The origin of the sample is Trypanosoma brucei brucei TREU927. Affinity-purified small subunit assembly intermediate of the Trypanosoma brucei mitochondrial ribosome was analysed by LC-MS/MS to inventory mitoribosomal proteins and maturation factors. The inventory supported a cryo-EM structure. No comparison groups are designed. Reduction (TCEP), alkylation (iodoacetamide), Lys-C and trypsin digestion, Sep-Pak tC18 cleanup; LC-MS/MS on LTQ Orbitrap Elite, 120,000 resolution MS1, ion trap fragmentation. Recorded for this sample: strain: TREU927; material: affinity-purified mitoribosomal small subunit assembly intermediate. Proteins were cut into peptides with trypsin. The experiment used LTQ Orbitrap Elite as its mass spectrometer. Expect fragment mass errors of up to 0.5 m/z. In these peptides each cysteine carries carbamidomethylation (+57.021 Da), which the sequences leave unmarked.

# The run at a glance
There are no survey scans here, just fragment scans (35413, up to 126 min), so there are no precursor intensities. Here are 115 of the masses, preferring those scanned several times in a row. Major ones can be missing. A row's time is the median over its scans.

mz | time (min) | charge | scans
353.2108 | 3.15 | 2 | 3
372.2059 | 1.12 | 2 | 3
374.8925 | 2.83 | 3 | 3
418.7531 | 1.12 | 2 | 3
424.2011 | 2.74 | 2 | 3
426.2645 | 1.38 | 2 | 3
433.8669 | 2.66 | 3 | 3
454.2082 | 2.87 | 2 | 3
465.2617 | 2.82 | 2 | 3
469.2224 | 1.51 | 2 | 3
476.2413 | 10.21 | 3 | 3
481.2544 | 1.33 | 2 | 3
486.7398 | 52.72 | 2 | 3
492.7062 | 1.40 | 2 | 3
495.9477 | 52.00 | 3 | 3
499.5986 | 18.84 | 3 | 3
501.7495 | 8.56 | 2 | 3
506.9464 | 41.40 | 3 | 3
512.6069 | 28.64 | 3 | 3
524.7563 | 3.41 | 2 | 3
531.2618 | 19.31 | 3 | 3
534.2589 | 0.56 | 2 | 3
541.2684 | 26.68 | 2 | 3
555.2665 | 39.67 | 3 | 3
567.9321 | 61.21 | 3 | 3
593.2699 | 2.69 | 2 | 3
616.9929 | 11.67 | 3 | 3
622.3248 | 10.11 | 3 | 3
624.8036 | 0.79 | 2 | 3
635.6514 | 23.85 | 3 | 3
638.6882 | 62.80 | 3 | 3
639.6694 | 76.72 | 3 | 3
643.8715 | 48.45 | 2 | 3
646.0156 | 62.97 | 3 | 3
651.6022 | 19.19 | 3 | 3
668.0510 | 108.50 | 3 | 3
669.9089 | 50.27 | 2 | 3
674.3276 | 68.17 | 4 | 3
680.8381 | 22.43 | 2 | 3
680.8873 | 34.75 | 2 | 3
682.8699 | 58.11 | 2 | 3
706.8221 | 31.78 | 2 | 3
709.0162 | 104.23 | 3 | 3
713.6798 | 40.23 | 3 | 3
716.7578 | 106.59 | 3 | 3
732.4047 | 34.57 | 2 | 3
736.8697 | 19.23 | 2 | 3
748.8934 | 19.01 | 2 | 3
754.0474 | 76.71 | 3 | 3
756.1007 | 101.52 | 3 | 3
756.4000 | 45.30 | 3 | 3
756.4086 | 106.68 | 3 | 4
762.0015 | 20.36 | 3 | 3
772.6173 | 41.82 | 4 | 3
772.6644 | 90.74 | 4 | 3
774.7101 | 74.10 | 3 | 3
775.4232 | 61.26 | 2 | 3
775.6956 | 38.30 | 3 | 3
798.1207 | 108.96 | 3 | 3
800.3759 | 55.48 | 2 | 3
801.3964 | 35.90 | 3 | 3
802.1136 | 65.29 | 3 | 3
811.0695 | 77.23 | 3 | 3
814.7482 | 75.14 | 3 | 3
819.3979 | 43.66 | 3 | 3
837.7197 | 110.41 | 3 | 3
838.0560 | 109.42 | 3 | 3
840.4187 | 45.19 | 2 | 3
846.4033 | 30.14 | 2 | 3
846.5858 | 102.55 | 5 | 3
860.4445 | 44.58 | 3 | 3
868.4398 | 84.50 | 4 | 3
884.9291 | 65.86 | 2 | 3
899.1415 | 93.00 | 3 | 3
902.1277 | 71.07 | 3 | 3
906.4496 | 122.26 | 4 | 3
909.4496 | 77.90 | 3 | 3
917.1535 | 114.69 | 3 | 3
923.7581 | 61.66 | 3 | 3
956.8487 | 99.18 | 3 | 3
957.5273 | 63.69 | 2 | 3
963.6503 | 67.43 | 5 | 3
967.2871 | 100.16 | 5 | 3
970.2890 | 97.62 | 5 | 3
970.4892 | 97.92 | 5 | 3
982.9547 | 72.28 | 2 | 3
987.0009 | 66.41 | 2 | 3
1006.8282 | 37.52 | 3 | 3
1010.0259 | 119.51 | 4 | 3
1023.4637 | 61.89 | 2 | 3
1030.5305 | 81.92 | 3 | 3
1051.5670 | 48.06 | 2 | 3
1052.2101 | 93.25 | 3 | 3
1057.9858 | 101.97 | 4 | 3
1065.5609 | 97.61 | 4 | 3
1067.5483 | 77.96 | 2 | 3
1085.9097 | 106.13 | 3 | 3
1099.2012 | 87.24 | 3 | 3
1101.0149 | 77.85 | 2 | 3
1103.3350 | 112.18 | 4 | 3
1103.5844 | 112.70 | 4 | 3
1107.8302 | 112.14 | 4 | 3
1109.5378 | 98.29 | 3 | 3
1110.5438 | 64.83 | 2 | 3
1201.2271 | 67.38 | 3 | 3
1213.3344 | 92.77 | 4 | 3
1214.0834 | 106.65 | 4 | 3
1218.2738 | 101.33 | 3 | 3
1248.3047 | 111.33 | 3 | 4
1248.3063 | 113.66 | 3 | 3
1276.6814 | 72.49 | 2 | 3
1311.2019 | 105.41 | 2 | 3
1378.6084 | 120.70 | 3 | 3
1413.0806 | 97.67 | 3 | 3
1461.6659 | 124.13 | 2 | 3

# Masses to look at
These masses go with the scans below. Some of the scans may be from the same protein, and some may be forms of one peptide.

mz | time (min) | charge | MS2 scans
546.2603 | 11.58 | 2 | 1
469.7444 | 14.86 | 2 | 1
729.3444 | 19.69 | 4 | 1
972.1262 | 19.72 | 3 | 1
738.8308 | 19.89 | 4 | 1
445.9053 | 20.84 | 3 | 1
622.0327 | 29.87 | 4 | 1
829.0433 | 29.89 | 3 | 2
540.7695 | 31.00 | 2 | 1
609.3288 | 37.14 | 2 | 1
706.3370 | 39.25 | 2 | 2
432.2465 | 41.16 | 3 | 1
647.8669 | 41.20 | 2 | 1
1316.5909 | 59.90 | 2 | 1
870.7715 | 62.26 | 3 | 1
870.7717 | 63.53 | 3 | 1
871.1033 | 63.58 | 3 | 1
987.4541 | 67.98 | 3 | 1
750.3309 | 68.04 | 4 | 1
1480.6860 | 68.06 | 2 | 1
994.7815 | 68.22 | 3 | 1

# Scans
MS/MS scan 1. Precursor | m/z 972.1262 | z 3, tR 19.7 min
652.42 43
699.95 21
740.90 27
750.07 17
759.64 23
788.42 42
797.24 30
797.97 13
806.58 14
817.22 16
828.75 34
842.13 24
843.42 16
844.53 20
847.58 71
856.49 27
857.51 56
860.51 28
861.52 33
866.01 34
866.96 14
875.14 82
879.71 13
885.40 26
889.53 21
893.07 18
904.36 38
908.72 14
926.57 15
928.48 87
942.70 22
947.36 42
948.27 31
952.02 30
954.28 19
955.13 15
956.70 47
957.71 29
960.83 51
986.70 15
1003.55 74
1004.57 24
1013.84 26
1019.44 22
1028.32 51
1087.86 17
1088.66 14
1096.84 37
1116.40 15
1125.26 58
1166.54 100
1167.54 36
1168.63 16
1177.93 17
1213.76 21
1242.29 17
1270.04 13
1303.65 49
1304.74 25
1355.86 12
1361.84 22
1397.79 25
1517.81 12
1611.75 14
Proposed peptide: GFGLGPHGHSPTHDTIHYNTLNAEGER
Certainty: very high, 99%
Source protein: Uncharacterized protein (Tb08.5H5.480, Q57UJ2)
Fragment assignments: 652.42: y11(2+), 740.90: b15-H2O(2+), 750.07: b15(2+), 759.64: y13(2+), 788.42: y7, 806.58: b16(2+), 817.22: y14(2+), 828.75: y22(3+), 847.58: y23(3+), 860.51: b9, 866.01: b17-H2O(2+), 875.14: b17(2+), 885.40: y15(2+) or y24(3+), 889.53: y8, 904.36: y25(3+), 956.70: b18(2+), 1003.55: y9, 1004.57: y9 iso1, 1013.84: b19(2+), 1028.32: y18(2+), 1096.84: y19(2+), 1125.26: y20(2+), 1166.54: y10, 1167.54: y10 iso1, 1177.93: b22(2+), 1242.29: y22(2+), 1303.65: y11, 1304.74: y11 iso1, 1355.86: y25(2+), 1361.84: b26-H2O(2+), 1397.79: b14, 1517.81: y13, 1611.75: b16

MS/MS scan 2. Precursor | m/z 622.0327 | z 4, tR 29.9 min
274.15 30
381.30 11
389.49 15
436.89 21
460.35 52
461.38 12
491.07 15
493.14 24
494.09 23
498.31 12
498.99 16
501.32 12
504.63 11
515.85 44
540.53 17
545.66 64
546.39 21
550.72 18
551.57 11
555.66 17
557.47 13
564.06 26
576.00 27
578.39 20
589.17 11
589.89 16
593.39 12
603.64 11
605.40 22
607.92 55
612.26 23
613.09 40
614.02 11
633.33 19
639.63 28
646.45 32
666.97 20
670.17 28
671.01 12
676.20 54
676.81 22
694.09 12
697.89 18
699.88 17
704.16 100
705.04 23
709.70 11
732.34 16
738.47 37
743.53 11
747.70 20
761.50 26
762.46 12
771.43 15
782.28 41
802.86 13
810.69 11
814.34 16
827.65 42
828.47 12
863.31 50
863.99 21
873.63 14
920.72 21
Proposed peptide: LGDRDVHQWAVESCADGEADVR
Certainty: very high, 99%
Source protein: Uncharacterized protein (Tb08.5H5.480, Q57UJ2)
Fragment assignments: 274.15: y2, 389.49: y3, 460.35: y4, 461.38: y4 iso1, 557.47: b5, 589.89: b10(2+), 639.63: b11(2+), 646.45: y6, 704.16: b12(2+), 738.47: b20(3+) or b13-H2O(2+), 747.70: b13(2+), 761.50: y7, 762.46: y7 iso1, 827.65: b14(2+), 863.31: b15(2+), 920.72: b16(2+)

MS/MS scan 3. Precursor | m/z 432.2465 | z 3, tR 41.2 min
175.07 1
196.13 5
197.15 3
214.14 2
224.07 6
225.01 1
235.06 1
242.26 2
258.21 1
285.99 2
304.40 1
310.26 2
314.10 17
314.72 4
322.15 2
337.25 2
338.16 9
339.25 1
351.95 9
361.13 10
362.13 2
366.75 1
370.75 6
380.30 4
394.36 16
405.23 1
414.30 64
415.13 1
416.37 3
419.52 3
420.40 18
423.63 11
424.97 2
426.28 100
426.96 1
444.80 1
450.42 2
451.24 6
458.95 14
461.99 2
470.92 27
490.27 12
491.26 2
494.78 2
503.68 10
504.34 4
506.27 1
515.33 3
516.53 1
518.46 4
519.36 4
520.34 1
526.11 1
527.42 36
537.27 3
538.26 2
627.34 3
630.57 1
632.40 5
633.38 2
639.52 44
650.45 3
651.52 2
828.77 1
Proposed peptide: QLLLSLHEWR
Certainty: very high, 99%
Source protein: Uncharacterized protein (Tb08.5H5.480, Q57UJ2)
Fragment assignments: 214.14: a2, 224.07: b2-H2O, 242.26: b2, 314.10: y4(2+) or y7(3+), 337.25: b3-H2O, 338.16: b3-NH3, 351.95: y8(3+), 361.13: y2, 362.13: y2 iso1, 370.75: y5(2+), 394.36: b7-H2O(2+), 414.30: y6(2+), 426.28: parent-H2O(3+), 451.24: b4-NH3, 458.95: b8-H2O(2+), 470.92: y7(2+), 490.27: y3, 491.26: y3 iso1, 527.42: y8(2+), 627.34: y4, 650.45: b6-H2O, 651.52: b6-H2O iso1

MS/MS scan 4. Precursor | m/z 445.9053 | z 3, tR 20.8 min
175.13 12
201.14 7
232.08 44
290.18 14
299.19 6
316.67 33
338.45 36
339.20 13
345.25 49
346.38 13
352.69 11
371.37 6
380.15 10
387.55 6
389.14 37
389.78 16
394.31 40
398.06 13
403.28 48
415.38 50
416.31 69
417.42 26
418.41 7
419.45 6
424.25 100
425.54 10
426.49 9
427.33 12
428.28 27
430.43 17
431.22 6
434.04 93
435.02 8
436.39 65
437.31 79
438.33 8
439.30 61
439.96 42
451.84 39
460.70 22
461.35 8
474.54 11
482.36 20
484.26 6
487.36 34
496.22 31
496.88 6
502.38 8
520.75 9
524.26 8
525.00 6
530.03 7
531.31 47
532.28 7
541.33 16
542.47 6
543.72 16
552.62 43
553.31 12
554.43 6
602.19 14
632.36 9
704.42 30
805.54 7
Proposed peptide: VRDLGYTDALGR
Certainty: very high, 99%
Source protein: Uncharacterized protein (Tb08.5H5.480, Q57UJ2)
Fragment assignments: 175.13: y1, 232.08: y2, 316.67: y6(2+), 345.25: y3, 352.69: b6(2+), 371.37: b3, 403.28: b7(2+), 416.31: y4, 417.42: y4 iso1, 439.96: parent-H2O(3+), 460.70: b8(2+), 484.26: b4, 496.22: b9(2+), 524.26: b5-NH3, 531.31: y5, 532.28: y5 iso1, 541.33: b5, 542.47: b5 iso1, 552.62: b10(2+), 632.36: y6, 704.42: b6, 805.54: b7

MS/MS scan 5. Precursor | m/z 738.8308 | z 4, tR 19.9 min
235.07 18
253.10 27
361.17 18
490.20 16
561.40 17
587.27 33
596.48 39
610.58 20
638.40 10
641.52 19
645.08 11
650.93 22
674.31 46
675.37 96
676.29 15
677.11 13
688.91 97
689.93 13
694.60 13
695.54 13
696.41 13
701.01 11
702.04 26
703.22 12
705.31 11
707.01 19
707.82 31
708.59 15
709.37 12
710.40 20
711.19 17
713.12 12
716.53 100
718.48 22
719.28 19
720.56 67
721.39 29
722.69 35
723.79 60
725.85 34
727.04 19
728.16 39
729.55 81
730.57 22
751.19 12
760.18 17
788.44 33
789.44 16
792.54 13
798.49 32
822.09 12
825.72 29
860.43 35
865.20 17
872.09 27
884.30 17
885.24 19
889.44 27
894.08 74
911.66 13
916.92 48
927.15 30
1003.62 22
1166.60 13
Compared with scan 1, this peptide measures about 37.94 Da heavier. The peaks in common include scan 1's b9, y7, y8 and y10. Shifted by that mass, divided by the ion's charge: scan 1's b16(2+) to 825.72, b17(2+) to 894.08, y25(3+) to 916.92.
Proposed peptide: GFGLGPHGHSPTHDTIHYNTLNAEGER + a calcium ion in place of two protons (+37.947 Da) (site open)
Certainty: high, 90%
Source protein: Uncharacterized protein (Tb08.5H5.480, Q57UJ2)
Fragment assignments: 361.17: y3, 490.20: y4, 561.40: y5, 596.48: b17(3+), 638.40: a7, 675.37: y6, 676.29: y6 iso1, 688.91: b19(3+), 705.31: b8-H2O, 718.48: b14(2+), 722.69: b20(3+), 788.44: y7, 789.44: y7 iso1, 822.09: b23(3+), 825.72: b16(2+), 860.43: b9, 889.44: y8, 894.08: b17(2+), 916.92: y25(3+), 1003.62: y9 or y17(2+), 1166.60: y10

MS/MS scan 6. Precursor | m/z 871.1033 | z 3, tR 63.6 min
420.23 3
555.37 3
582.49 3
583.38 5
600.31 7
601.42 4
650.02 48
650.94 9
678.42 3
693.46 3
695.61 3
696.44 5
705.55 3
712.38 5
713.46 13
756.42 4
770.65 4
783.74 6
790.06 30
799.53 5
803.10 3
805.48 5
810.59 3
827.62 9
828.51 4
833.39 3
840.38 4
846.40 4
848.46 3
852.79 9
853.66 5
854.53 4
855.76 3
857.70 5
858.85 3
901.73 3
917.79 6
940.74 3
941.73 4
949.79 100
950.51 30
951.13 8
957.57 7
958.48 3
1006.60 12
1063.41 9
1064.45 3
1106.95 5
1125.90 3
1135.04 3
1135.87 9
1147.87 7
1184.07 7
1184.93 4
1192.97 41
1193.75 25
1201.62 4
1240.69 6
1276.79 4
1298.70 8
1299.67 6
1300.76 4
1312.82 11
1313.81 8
Proposed peptide: unknown

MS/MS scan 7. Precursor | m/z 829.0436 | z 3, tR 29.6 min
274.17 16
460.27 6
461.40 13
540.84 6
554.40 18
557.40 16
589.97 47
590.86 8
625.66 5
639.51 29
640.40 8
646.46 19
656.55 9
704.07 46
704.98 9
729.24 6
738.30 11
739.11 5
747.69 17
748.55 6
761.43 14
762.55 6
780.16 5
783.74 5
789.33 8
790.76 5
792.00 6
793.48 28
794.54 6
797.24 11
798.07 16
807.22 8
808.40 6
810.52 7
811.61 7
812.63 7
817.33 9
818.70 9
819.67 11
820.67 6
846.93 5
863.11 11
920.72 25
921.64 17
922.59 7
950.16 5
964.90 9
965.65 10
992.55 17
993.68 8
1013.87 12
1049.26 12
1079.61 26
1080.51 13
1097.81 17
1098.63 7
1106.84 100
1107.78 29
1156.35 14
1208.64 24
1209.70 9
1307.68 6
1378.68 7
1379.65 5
Same neutral mass as scan 2, at another charge and at about the same time. The peaks in common include that scan's b12(2+), b13(2+), b15(2+), b16(2+), y2, y4, y6 and y7.
Proposed peptide: LGDRDVHQWAVESCADGEADVR
Certainty: very high, 99%
Source protein: Uncharacterized protein (Tb08.5H5.480, Q57UJ2)
Fragment assignments: 274.17: y2, 460.27: y4, 461.40: b8(2+), 554.40: b9(2+), 557.40: b5, 589.97: b10(2+), 639.51: b11(2+) or b6-NH3, 646.46: y6, 656.55: b6, 704.07: b12(2+), 738.30: b20(3+) or b13-H2O(2+), 747.69: b13(2+), 761.43: y7, 762.55: y7 iso1, 793.48: b7, 794.54: b7 iso1, 818.70: b14-H2O(2+), 846.93: y15(2+), 863.11: b15(2+), 920.72: b16(2+), 964.90: y17(2+), 992.55: y9, 993.68: y9 iso1, 1013.87: b18(2+) or y18-H2O(2+), 1049.26: b19(2+), 1079.61: y10, 1080.51: y10 iso1, 1097.81: b20-H2O(2+), 1106.84: b20(2+), 1156.35: b21(2+), 1208.64: y11, 1209.70: y11 iso1, 1307.68: y12, 1378.68: y13, 1379.65: y13 iso1

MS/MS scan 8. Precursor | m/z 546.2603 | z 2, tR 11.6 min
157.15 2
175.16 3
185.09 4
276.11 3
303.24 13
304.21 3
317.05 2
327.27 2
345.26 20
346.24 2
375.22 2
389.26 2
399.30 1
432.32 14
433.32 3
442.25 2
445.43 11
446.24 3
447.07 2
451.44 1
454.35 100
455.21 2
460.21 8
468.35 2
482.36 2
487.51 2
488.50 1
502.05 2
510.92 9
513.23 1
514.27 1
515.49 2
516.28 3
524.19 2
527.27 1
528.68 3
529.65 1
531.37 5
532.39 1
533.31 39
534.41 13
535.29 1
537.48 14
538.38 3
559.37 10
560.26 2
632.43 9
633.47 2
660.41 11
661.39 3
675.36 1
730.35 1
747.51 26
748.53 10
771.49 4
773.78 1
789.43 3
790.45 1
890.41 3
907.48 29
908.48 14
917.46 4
Proposed peptide: ALCDVTEQR
Certainty: very high, 99%
Source protein: Uncharacterized protein (Tb08.5H5.480, Q57UJ2)
Fragment assignments: 175.16: y1, 185.09: b2, 303.24: y2, 345.26: b3, 432.32: y3, 433.32: y3 iso1, 442.25: b4-H2O, 445.43: y7-H2O(2+), 454.35: y7(2+), 460.21: b4, 510.92: y8(2+), 516.28: y4-NH3, 531.37: a5, 533.31: y4, 534.41: y4 iso1, 537.48: parent-H2O(2+), 559.37: b5, 560.26: b5 iso1, 632.43: y5, 633.47: y5 iso1, 660.41: b6, 661.39: b6 iso1, 747.51: y6, 748.53: y6 iso1, 771.49: b7-H2O, 789.43: b7, 790.45: b7 iso1, 890.41: y7-NH3, 907.48: y7, 908.48: y7 iso1, 917.46: b8

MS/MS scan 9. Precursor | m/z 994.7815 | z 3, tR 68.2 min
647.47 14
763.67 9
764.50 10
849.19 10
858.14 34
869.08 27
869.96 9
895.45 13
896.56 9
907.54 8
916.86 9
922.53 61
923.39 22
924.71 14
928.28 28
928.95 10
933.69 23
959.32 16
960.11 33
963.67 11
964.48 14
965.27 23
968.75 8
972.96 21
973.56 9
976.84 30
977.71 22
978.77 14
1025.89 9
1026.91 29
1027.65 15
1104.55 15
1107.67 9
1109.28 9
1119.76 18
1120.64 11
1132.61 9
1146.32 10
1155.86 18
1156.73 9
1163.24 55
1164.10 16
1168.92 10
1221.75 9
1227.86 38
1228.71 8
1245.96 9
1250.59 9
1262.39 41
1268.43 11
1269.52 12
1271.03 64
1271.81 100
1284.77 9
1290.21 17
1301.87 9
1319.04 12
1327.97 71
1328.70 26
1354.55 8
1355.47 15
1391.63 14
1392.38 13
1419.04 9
Proposed peptide: SLQLSESWWEPLGYGWEQHNEEQK and a sodium ion in place of a proton (+21.982 Da), position not fixed by the fragments
Certainty: high, 90%
Source protein: Uncharacterized protein (Tb08.5H5.480, Q57UJ2)
Fragment assignments: 647.47: y5, 858.14: y14(2+), 933.69: y15(2+), 1119.76: y17(2+), 1163.24: y18(2+), 1227.86: y19(2+), 1250.59: b10-H2O, 1268.43: b10, 1271.03: y20(2+), 1290.21: b21(2+), 1327.97: y21(2+), 1354.55: b22(2+), 1391.63: y22(2+)

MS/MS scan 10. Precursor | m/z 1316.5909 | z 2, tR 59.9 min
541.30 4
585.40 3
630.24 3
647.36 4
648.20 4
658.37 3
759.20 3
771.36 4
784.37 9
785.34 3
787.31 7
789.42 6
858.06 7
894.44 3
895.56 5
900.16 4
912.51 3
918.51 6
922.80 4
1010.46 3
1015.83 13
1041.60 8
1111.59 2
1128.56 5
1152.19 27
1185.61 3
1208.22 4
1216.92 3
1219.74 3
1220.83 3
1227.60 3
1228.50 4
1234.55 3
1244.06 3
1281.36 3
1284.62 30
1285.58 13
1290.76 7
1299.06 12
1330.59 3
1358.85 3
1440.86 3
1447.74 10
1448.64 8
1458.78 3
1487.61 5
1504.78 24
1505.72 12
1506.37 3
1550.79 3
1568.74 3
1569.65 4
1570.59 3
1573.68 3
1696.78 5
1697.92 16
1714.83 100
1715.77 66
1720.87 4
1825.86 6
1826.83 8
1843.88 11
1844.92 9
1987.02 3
Relative to scan 9, the neutral mass is about 350.16 Da lighter. Shared peaks include scan 9's y5 and y14(2+). Shifted by that mass: scan 9's b10 to 918.51 (b7 here).
Proposed peptide: LSESWWEPLGYGWEQHNEEQK
Certainty: very high, 99%
Source protein: Uncharacterized protein (Tb08.5H5.480, Q57UJ2)
Fragment assignments: 585.40: b5-H2O, 647.36: y5, 771.36: b6-H2O, 784.37: y6, 785.34: y6 iso1, 789.42: b6, 858.06: y14(2+), 894.44: y7-H2O, 895.56: y7-NH3, 912.51: y7, 918.51: b7, 1015.83: y16(2+), 1041.60: y8, 1111.59: b9-NH3, 1128.56: b9, 1152.19: y18(2+), 1185.61: b10, 1227.60: y9, 1284.62: y10, 1285.58: y10 iso1, 1447.74: y11, 1448.64: y11 iso1, 1487.61: y12-NH3, 1504.78: y12, 1505.72: y12 iso1, 1696.78: y14-H2O, 1697.92: y14-NH3, 1714.83: y14, 1715.77: y14 iso1, 1720.87: b14, 1825.86: y15-H2O, 1826.83: y15-NH3, 1843.88: y15, 1844.92: y15 iso1

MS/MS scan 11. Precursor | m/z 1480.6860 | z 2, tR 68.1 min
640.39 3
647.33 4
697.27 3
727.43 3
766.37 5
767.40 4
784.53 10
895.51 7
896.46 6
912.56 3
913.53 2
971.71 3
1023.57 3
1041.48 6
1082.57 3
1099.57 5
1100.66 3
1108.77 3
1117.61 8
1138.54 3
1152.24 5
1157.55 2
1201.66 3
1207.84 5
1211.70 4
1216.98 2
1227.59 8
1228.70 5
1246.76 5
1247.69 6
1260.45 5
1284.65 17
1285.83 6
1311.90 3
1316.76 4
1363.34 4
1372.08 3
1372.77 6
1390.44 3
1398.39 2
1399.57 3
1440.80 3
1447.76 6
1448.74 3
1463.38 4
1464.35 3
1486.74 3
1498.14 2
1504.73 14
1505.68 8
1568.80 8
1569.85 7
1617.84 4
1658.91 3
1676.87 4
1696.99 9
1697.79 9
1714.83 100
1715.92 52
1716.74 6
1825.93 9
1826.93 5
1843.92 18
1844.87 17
Relative to scan 9, this peptide measures about 21.97 Da lighter. The peaks in common include scan 9's y5. Moved by the same mass, divided by the ion's charge: scan 9's b10 to 1246.76, y17(2+) to 1108.77, y18(2+) to 1152.24, y21(2+) to 1316.76.
Proposed peptide: SLQLSESWWEPLGYGWEQHNEEQK
Certainty: high, 90%
Source protein: Uncharacterized protein (Tb08.5H5.480, Q57UJ2)
Fragment assignments: 640.39: b6-H2O, 647.33: y5, 727.43: b7-H2O, 766.37: y6-H2O, 784.53: y6, 895.51: y7-NH3, 912.56: y7, 1023.57: y8-H2O, 1041.48: y8, 1099.57: b9-H2O, 1108.77: y17(2+), 1117.61: b9, 1152.24: y18(2+), 1227.59: y9, 1246.76: b10, 1284.65: y10, 1285.83: y10 iso1, 1316.76: y21(2+), 1447.76: y11, 1448.74: y11 iso1, 1486.74: y12-H2O, 1504.73: y12, 1505.68: y12 iso1, 1617.84: y13, 1658.91: b14-H2O, 1676.87: b14, 1696.99: y14-H2O, 1714.83: y14, 1715.92: y14 iso1, 1825.93: y15-H2O, 1843.92: y15, 1844.87: y15 iso1

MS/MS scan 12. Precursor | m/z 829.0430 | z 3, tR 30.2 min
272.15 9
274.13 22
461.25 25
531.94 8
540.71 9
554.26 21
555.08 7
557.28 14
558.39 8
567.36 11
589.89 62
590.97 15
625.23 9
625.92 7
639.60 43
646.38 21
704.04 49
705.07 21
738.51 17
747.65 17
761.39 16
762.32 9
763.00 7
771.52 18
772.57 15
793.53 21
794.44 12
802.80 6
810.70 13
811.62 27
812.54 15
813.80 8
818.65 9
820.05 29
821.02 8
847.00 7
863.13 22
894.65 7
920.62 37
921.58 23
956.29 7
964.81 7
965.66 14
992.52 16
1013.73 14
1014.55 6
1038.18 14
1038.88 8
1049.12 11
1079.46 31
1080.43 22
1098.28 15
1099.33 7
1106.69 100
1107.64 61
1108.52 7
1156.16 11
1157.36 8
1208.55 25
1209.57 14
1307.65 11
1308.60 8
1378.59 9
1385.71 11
The same precursor as scan 7. Shared peaks include that scan's y7, y9, y10, y11, y12, y13, y15(2+) and y17(2+).
Proposed peptide: LGDRDVHQWAVESCADGEADVR
Certainty: very high, 99%
Source protein: Uncharacterized protein (Tb08.5H5.480, Q57UJ2)
Fragment assignments: 274.13: y2, 461.25: b8(2+), 554.26: b9(2+), 557.28: b5, 589.89: b10(2+), 639.60: b11(2+), 646.38: y6, 704.04: b12(2+), 747.65: b13(2+), 761.39: y7, 762.32: y7 iso1, 793.53: b7, 794.44: b7 iso1, 818.65: b14-H2O(2+), 847.00: y15(2+), 863.13: b15(2+), 920.62: b16(2+), 964.81: y17(2+), 992.52: y9, 1013.73: b18(2+) or y18-H2O(2+), 1049.12: b19(2+), 1079.46: y10, 1080.43: y10 iso1, 1106.69: b20(2+), 1156.16: b21(2+), 1208.55: y11, 1209.57: y11 iso1, 1307.65: y12, 1308.60: y12 iso1, 1378.59: y13

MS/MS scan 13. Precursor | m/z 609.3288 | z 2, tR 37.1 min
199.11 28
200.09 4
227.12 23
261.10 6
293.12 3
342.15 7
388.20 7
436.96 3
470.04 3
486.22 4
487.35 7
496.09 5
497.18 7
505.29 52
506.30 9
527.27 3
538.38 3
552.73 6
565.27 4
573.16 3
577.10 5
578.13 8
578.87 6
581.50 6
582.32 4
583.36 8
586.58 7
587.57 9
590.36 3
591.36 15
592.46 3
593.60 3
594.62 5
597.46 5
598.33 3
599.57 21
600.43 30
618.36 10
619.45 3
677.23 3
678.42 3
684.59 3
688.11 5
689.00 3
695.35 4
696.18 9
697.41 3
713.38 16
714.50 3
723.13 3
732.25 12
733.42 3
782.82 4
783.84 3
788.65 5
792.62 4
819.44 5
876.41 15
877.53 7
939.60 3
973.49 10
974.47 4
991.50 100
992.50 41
Proposed peptide: LIDGSNLPFGGK
Certainty: very high, 99%
Source protein: Uncharacterized protein (Tb08.5H5.480, Q57UJ2)
Fragment assignments: 199.11: a2, 227.12: b2, 261.10: y3, 342.15: b3, 486.22: b5, 505.29: y5, 506.30: y5 iso1, 583.36: b6-NH3, 600.43: parent-H2O(2+), 618.36: y6, 619.45: y6 iso1, 695.35: b7-H2O, 713.38: b7, 714.50: b7 iso1, 732.25: y7, 733.42: y7 iso1, 819.44: y8, 876.41: y9, 877.53: y9 iso1, 973.49: y10-H2O, 991.50: y10, 992.50: y10 iso1

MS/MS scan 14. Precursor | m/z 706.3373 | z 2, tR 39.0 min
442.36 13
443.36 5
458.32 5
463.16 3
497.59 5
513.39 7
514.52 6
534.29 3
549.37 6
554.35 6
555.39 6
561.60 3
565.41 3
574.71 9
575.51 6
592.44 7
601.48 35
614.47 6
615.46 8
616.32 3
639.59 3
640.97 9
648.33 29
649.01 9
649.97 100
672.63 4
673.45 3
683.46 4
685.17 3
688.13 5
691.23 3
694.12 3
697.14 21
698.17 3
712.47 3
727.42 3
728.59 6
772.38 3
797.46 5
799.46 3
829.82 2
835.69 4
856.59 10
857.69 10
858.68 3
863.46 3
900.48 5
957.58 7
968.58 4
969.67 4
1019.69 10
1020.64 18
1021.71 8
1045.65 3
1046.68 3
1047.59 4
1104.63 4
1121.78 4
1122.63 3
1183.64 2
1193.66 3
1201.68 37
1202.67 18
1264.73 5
Proposed peptide: LPPFGTSYGMGER
Certainty: very high, 99%
Source protein: Uncharacterized protein (Tb08.5H5.480, Q57UJ2)
Fragment assignments: 549.37: y5, 601.48: y11(2+), 640.97: y12-H2O(2+), 649.97: y12(2+), 712.47: y6, 799.46: y7, 863.46: b8, 900.48: y8, 957.58: y9, 1104.63: y10, 1183.64: y11-H2O, 1201.68: y11, 1202.67: y11 iso1

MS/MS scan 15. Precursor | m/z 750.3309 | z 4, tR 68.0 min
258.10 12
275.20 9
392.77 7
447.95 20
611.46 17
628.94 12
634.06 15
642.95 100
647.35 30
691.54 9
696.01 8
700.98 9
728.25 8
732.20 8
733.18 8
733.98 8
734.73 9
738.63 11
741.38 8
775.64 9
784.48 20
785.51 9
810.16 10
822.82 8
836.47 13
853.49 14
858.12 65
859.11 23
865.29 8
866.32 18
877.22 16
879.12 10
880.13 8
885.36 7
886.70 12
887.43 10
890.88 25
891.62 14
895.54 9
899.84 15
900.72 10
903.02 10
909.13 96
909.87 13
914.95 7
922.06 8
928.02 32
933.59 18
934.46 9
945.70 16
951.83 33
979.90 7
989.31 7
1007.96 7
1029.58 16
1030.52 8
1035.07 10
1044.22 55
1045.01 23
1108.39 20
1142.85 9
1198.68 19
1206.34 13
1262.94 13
Proposed peptide: SLQLSESWWEPLGYGWEQHNEEQK + a potassium ion in place of a proton (+37.956 Da) (site open)
Certainty: low, 40%
Source protein: Uncharacterized protein (Tb08.5H5.480, Q57UJ2), if the peptide is right
Fragment assignments: 275.20: y2, 392.77: y6(2+), 642.95: y10(2+) or b10(2+), 647.35: y5, 784.48: y6, 785.51: y6 iso1, 858.12: y14(2+) or b14(2+), 886.70: b15(2+), 890.88: y21(3+), 933.59: y22(3+), 979.90: b16(2+), 1035.07: b17-H2O(2+), 1044.22: b17(2+), 1108.39: y17(2+) or b18(2+)

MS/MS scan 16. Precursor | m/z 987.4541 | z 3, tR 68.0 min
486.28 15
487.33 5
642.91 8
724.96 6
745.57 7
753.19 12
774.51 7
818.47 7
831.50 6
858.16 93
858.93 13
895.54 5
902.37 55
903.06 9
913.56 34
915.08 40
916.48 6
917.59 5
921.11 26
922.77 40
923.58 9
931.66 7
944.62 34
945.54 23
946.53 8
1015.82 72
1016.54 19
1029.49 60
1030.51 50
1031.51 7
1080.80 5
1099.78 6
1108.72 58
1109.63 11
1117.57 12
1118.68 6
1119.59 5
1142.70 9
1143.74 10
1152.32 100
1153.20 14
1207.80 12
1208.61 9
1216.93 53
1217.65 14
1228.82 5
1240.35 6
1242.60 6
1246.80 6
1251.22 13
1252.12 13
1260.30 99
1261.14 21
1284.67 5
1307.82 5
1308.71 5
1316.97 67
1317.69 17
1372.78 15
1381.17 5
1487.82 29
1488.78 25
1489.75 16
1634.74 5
Same neutral mass as scan 11, in a different charge state and at about the same time. The peaks in common include scan 11's b9, b10, y10, y17(2+), y18(2+) and y21(2+).
Proposed peptide: SLQLSESWWEPLGYGWEQHNEEQK
Certainty: high, 90%
Source protein: Uncharacterized protein (Tb08.5H5.480, Q57UJ2)
Fragment assignments: 642.91: y10(2+), 745.57: b7, 753.19: y12(2+), 858.16: y14(2+), 895.54: y7-NH3, 913.56: y15-H2O(2+) or b8-H2O, 921.11: y22(3+), 922.77: y15(2+), 931.66: b8, 1015.82: y16(2+), 1108.72: y17(2+), 1117.57: b9, 1118.68: b9 iso1, 1152.32: y18(2+), 1207.80: y19-H2O(2+), 1216.93: y19(2+), 1246.80: b10, 1251.22: y20-H2O(2+), 1260.30: y20(2+), 1284.67: y10, 1307.82: y21-H2O(2+), 1316.97: y21(2+)

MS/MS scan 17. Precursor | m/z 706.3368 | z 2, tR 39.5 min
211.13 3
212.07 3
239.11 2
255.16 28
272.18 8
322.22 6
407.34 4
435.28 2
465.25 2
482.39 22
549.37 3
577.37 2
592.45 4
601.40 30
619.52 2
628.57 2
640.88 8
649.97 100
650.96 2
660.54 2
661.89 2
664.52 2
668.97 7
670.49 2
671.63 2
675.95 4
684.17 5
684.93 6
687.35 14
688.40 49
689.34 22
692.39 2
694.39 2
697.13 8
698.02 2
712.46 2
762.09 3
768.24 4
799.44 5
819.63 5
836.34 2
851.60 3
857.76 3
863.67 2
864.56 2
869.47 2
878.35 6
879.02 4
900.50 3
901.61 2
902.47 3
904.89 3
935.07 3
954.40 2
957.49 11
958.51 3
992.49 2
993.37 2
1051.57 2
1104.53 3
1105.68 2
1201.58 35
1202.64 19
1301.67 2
Same precursor as scan 14. Recurring here: that scan's y6, y7, y8, y9, y10, y11, y11(2+) and y12(2+).
Proposed peptide: LPPFGTSYGMGER
Certainty: very high, 99%
Source protein: Uncharacterized protein (Tb08.5H5.480, Q57UJ2)
Fragment assignments: 211.13: b2, 549.37: y5, 601.40: y11(2+), 640.88: y12-H2O(2+), 649.97: y12(2+), 694.39: y6-H2O, 697.13: parent-H2O(2+), 712.46: y6, 799.44: y7, 863.67: b8, 900.50: y8, 901.61: y8 iso1, 902.47: b9-H2O, 957.49: y9, 958.51: y9 iso1, 1051.57: b10, 1104.53: y10, 1105.68: y10 iso1, 1201.58: y11, 1202.64: y11 iso1

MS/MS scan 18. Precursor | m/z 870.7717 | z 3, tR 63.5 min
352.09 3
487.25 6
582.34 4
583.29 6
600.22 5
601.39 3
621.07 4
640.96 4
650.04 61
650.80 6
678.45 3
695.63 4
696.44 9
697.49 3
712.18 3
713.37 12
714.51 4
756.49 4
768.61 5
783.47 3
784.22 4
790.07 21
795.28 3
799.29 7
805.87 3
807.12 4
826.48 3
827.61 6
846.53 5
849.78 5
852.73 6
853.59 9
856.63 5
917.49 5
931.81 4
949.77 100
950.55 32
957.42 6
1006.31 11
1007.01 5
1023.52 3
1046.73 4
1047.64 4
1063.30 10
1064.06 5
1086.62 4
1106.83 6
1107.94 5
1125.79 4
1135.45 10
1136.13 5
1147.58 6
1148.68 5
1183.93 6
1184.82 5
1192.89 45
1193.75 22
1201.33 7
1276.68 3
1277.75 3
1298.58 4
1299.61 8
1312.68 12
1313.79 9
Compared with scan 14, the neutral mass is about 1198.63 Da heavier. Recurring here: that scan's y6, y7 and y12(2+).
Proposed peptide: LIDGSNLPFGGKLPPFGTSYGMGER
Certainty: very high, 99%
Source protein: Uncharacterized protein (Tb08.5H5.480, Q57UJ2)
Fragment assignments: 582.34: b6-H2O, 600.22: b6, 650.04: y12(2+), 696.44: b14-H2O(2+) or b7-NH3, 712.18: y6, 713.37: b7, 714.51: b7 iso1, 790.07: y15-H2O(2+), 799.29: y7, 949.77: y18(2+) or b19(2+), 1006.31: y19(2+), 1063.30: y20(2+), 1135.45: y22(2+), 1192.89: y23(2+), 1298.58: y12, 1312.68: b13, 1313.79: b13 iso1

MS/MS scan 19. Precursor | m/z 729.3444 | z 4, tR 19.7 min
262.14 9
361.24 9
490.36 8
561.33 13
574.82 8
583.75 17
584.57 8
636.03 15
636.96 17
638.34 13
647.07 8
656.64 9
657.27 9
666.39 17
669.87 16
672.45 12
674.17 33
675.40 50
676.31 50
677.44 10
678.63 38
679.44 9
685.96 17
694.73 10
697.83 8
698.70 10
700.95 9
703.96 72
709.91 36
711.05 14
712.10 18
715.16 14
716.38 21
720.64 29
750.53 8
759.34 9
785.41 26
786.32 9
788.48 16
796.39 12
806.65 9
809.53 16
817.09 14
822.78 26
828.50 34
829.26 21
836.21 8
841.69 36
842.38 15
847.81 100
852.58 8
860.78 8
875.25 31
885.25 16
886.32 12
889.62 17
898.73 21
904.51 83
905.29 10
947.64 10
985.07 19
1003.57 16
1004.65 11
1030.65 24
The same neutral mass as scan 1, in a different charge state and at about the same time. Recurring here: that scan's y7, y8, y9, y13(2+), y14(2+), y22(3+), y23(3+) and y25(3+).
Proposed peptide: GFGLGPHGHSPTHDTIHYNTLNAEGER
Certainty: very high, 99%
Source protein: Uncharacterized protein (Tb08.5H5.480, Q57UJ2)
Fragment assignments: 262.14: b3, 361.24: y3, 490.36: y4, 561.33: y5, 638.34: b18(3+) or a7, 666.39: b7, 675.40: y6, 676.31: b19(3+), 685.96: y18(3+), 709.91: b20(3+), 759.34: y13(2+), 788.48: y7, 796.39: y21(3+), 806.65: b16(2+), 817.09: y14(2+), 828.50: y22(3+), 847.81: y23(3+), 860.78: b9, 875.25: b17(2+), 889.62: y8, 904.51: y25(3+), 947.64: b10 or b18-H2O(2+), 1003.57: y9, 1004.65: y9 iso1

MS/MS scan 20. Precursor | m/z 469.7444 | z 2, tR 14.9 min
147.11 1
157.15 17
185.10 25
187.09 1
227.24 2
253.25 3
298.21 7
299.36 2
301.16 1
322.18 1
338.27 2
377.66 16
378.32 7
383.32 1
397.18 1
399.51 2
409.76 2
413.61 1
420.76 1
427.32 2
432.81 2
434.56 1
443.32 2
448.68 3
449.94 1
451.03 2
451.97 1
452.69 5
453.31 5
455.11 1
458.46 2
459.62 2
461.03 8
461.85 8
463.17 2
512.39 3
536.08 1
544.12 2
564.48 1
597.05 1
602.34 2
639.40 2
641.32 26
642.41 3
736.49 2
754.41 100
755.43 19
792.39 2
Proposed peptide: AIIEDYSK
Certainty: very high, 99%
Source protein: Uncharacterized protein (Tb08.5H5.480, Q57UJ2)
Fragment assignments: 157.15: a2, 185.10: b2, 298.21: b3, 377.66: y6(2+), 461.03: parent-H2O(2+), 512.39: y4, 641.32: y5, 642.41: y5 iso1, 754.41: y6, 755.43: y6 iso1

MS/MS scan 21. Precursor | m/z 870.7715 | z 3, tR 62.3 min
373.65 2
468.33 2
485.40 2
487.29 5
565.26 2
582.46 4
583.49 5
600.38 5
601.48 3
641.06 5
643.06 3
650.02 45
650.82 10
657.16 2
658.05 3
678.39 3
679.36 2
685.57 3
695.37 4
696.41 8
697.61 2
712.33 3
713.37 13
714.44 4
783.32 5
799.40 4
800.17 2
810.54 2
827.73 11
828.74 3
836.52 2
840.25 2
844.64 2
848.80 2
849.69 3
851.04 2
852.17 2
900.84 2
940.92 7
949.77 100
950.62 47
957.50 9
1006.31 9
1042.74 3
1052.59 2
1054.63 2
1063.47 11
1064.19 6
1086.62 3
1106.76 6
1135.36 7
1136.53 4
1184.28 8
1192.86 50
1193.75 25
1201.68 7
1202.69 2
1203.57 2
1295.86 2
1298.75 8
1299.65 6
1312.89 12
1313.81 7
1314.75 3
Same precursor as scan 18. Shared peaks include that scan's y6, y7, y12, y12(2+), y19(2+), y20(2+), y22(2+) and y23(2+).
Proposed peptide: LIDGSNLPFGGKLPPFGTSYGMGER
Certainty: very high, 99%
Source protein: Uncharacterized protein (Tb08.5H5.480, Q57UJ2)
Fragment assignments: 582.46: b6-H2O, 650.02: y12(2+), 657.16: b13(2+), 712.33: y6, 713.37: b7, 714.44: b7 iso1, 799.40: y7, 810.54: b8, 827.73: y16(2+) or b16(2+), 949.77: y18(2+), 957.50: y9 or b9, 1006.31: y19(2+), 1063.47: y20(2+), 1086.62: y10-H2O, 1106.76: y21(2+), 1135.36: y22(2+), 1192.86: y23(2+), 1201.68: y11, 1202.69: y11 iso1, 1298.75: y12, 1299.65: y12 iso1, 1312.89: b13, 1313.81: b13 iso1

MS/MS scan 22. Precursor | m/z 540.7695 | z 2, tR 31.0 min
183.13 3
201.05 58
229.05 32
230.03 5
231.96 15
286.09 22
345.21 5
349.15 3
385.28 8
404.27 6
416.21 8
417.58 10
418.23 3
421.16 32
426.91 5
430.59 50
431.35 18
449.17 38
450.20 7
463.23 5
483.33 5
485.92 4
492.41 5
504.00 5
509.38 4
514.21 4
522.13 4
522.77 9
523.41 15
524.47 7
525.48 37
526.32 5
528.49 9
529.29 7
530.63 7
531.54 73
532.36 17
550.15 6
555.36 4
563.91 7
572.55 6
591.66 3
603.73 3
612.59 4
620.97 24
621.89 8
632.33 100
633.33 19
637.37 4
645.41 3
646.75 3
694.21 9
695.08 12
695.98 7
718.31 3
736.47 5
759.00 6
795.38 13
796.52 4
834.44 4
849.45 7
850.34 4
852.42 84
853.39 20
Against scan 4, the neutral mass is about 255.17 Da lighter. Shared peaks include that scan's y2, y3, y4 and y6. Shifted by that mass: scan 4's b4 to 229.05 (b2 here), b5 to 286.09 (b3 here), b6 to 449.17 (b4 here), b7 to 550.15 (b5 here).
Proposed peptide: DLGYTDALGR
Certainty: very high, 99%
Source protein: Uncharacterized protein (Tb08.5H5.480, Q57UJ2)
Fragment assignments: 201.05: a2, 229.05: b2, 231.96: y2, 286.09: b3, 345.21: y3, 416.21: y4, 421.16: a4, 449.17: b4, 450.20: b4 iso1, 514.21: y5-NH3, 531.54: parent-H2O(2+), 550.15: b5, 632.33: y6, 633.33: y6 iso1, 718.31: b7-H2O, 795.38: y7, 796.52: y7 iso1, 834.44: y8-H2O, 849.45: b8, 850.34: b8 iso1, 852.42: y8, 853.39: y8 iso1

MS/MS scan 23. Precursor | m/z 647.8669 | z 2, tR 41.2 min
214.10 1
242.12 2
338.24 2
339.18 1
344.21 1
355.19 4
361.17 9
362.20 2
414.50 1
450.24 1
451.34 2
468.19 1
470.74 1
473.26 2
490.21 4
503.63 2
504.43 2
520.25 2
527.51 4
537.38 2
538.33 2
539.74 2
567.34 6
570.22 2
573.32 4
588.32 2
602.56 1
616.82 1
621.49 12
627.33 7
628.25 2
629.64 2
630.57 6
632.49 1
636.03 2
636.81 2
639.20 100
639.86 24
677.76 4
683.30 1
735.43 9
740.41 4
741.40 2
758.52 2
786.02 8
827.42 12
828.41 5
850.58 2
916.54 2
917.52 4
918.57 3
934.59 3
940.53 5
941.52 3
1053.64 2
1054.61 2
Same neutral mass as scan 3, at another charge and at about the same time. Recurring here: that scan's y2, y3 and y4.
Proposed peptide: QLLLSLHEWR
Certainty: very high, 99%
Source protein: Uncharacterized protein (Tb08.5H5.480, Q57UJ2)
Fragment assignments: 338.24: b3-NH3, 355.19: b3, 361.17: y2, 362.20: y2 iso1, 473.26: y3-NH3, 490.21: y3, 537.38: b5-H2O, 627.33: y4, 628.25: y4 iso1, 639.20: parent-H2O(2+), 740.41: y5, 741.40: y5 iso1, 827.42: y6, 828.41: y6 iso1, 917.52: b8-NH3, 918.57: b8-NH3 iso1, 934.59: b8, 940.53: y7, 941.52: y7 iso1, 1053.64: y8, 1054.61: y8 iso1

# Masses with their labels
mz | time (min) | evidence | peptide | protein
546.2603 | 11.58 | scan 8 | ALCDVTEQR | Tb08.5H5.480
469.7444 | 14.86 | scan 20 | AIIEDYSK | Tb08.5H5.480
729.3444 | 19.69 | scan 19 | GFGLGPHGHSPTHDTIHYNTLNAEGER | Tb08.5H5.480
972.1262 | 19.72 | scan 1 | GFGLGPHGHSPTHDTIHYNTLNAEGER | Tb08.5H5.480
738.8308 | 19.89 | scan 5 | GFGLGPHGHSPTHDTIHYNTLNAEGER with a calcium ion in place of two protons (+37.947 Da); the site is not settled | Tb08.5H5.480
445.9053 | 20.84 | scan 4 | VRDLGYTDALGR | Tb08.5H5.480
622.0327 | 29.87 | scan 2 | LGDRDVHQWAVESCADGEADVR | Tb08.5H5.480
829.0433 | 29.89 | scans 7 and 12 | LGDRDVHQWAVESCADGEADVR | Tb08.5H5.480
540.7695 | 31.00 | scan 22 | DLGYTDALGR | Tb08.5H5.480
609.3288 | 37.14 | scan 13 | LIDGSNLPFGGK | Tb08.5H5.480
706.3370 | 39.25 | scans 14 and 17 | LPPFGTSYGMGER | Tb08.5H5.480
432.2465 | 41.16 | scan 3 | QLLLSLHEWR | Tb08.5H5.480
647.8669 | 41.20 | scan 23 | QLLLSLHEWR | Tb08.5H5.480
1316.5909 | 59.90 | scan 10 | LSESWWEPLGYGWEQHNEEQK | Tb08.5H5.480
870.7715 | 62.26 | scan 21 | LIDGSNLPFGGKLPPFGTSYGMGER | Tb08.5H5.480
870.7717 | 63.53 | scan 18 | LIDGSNLPFGGKLPPFGTSYGMGER | Tb08.5H5.480
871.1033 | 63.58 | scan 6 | unlabelled | -
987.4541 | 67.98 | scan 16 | SLQLSESWWEPLGYGWEQHNEEQK | Tb08.5H5.480
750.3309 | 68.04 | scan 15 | SLQLSESWWEPLGYGWEQHNEEQK plus a potassium ion in place of a proton (+37.956 Da), site not determined (only a guess) | Tb08.5H5.480, if the peptide is right
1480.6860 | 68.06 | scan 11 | SLQLSESWWEPLGYGWEQHNEEQK | Tb08.5H5.480
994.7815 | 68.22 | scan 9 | SLQLSESWWEPLGYGWEQHNEEQK + a sodium ion in place of a proton (+21.982 Da) (site open) | Tb08.5H5.480

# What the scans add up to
- Scans 1, 2, 3, 4, 5, 7, 8, 9, 10, 11, 12, 13, 14, 16, 17, 18, 19, 20, 21, 22 and 23: 12 peptides of Uncharacterized protein (Tb08.5H5.480, Q57UJ2). These scans cover residues 962-1019, 1022-1068 and 1074-1105 of its 1788 residues. Scan 15 may belong here too.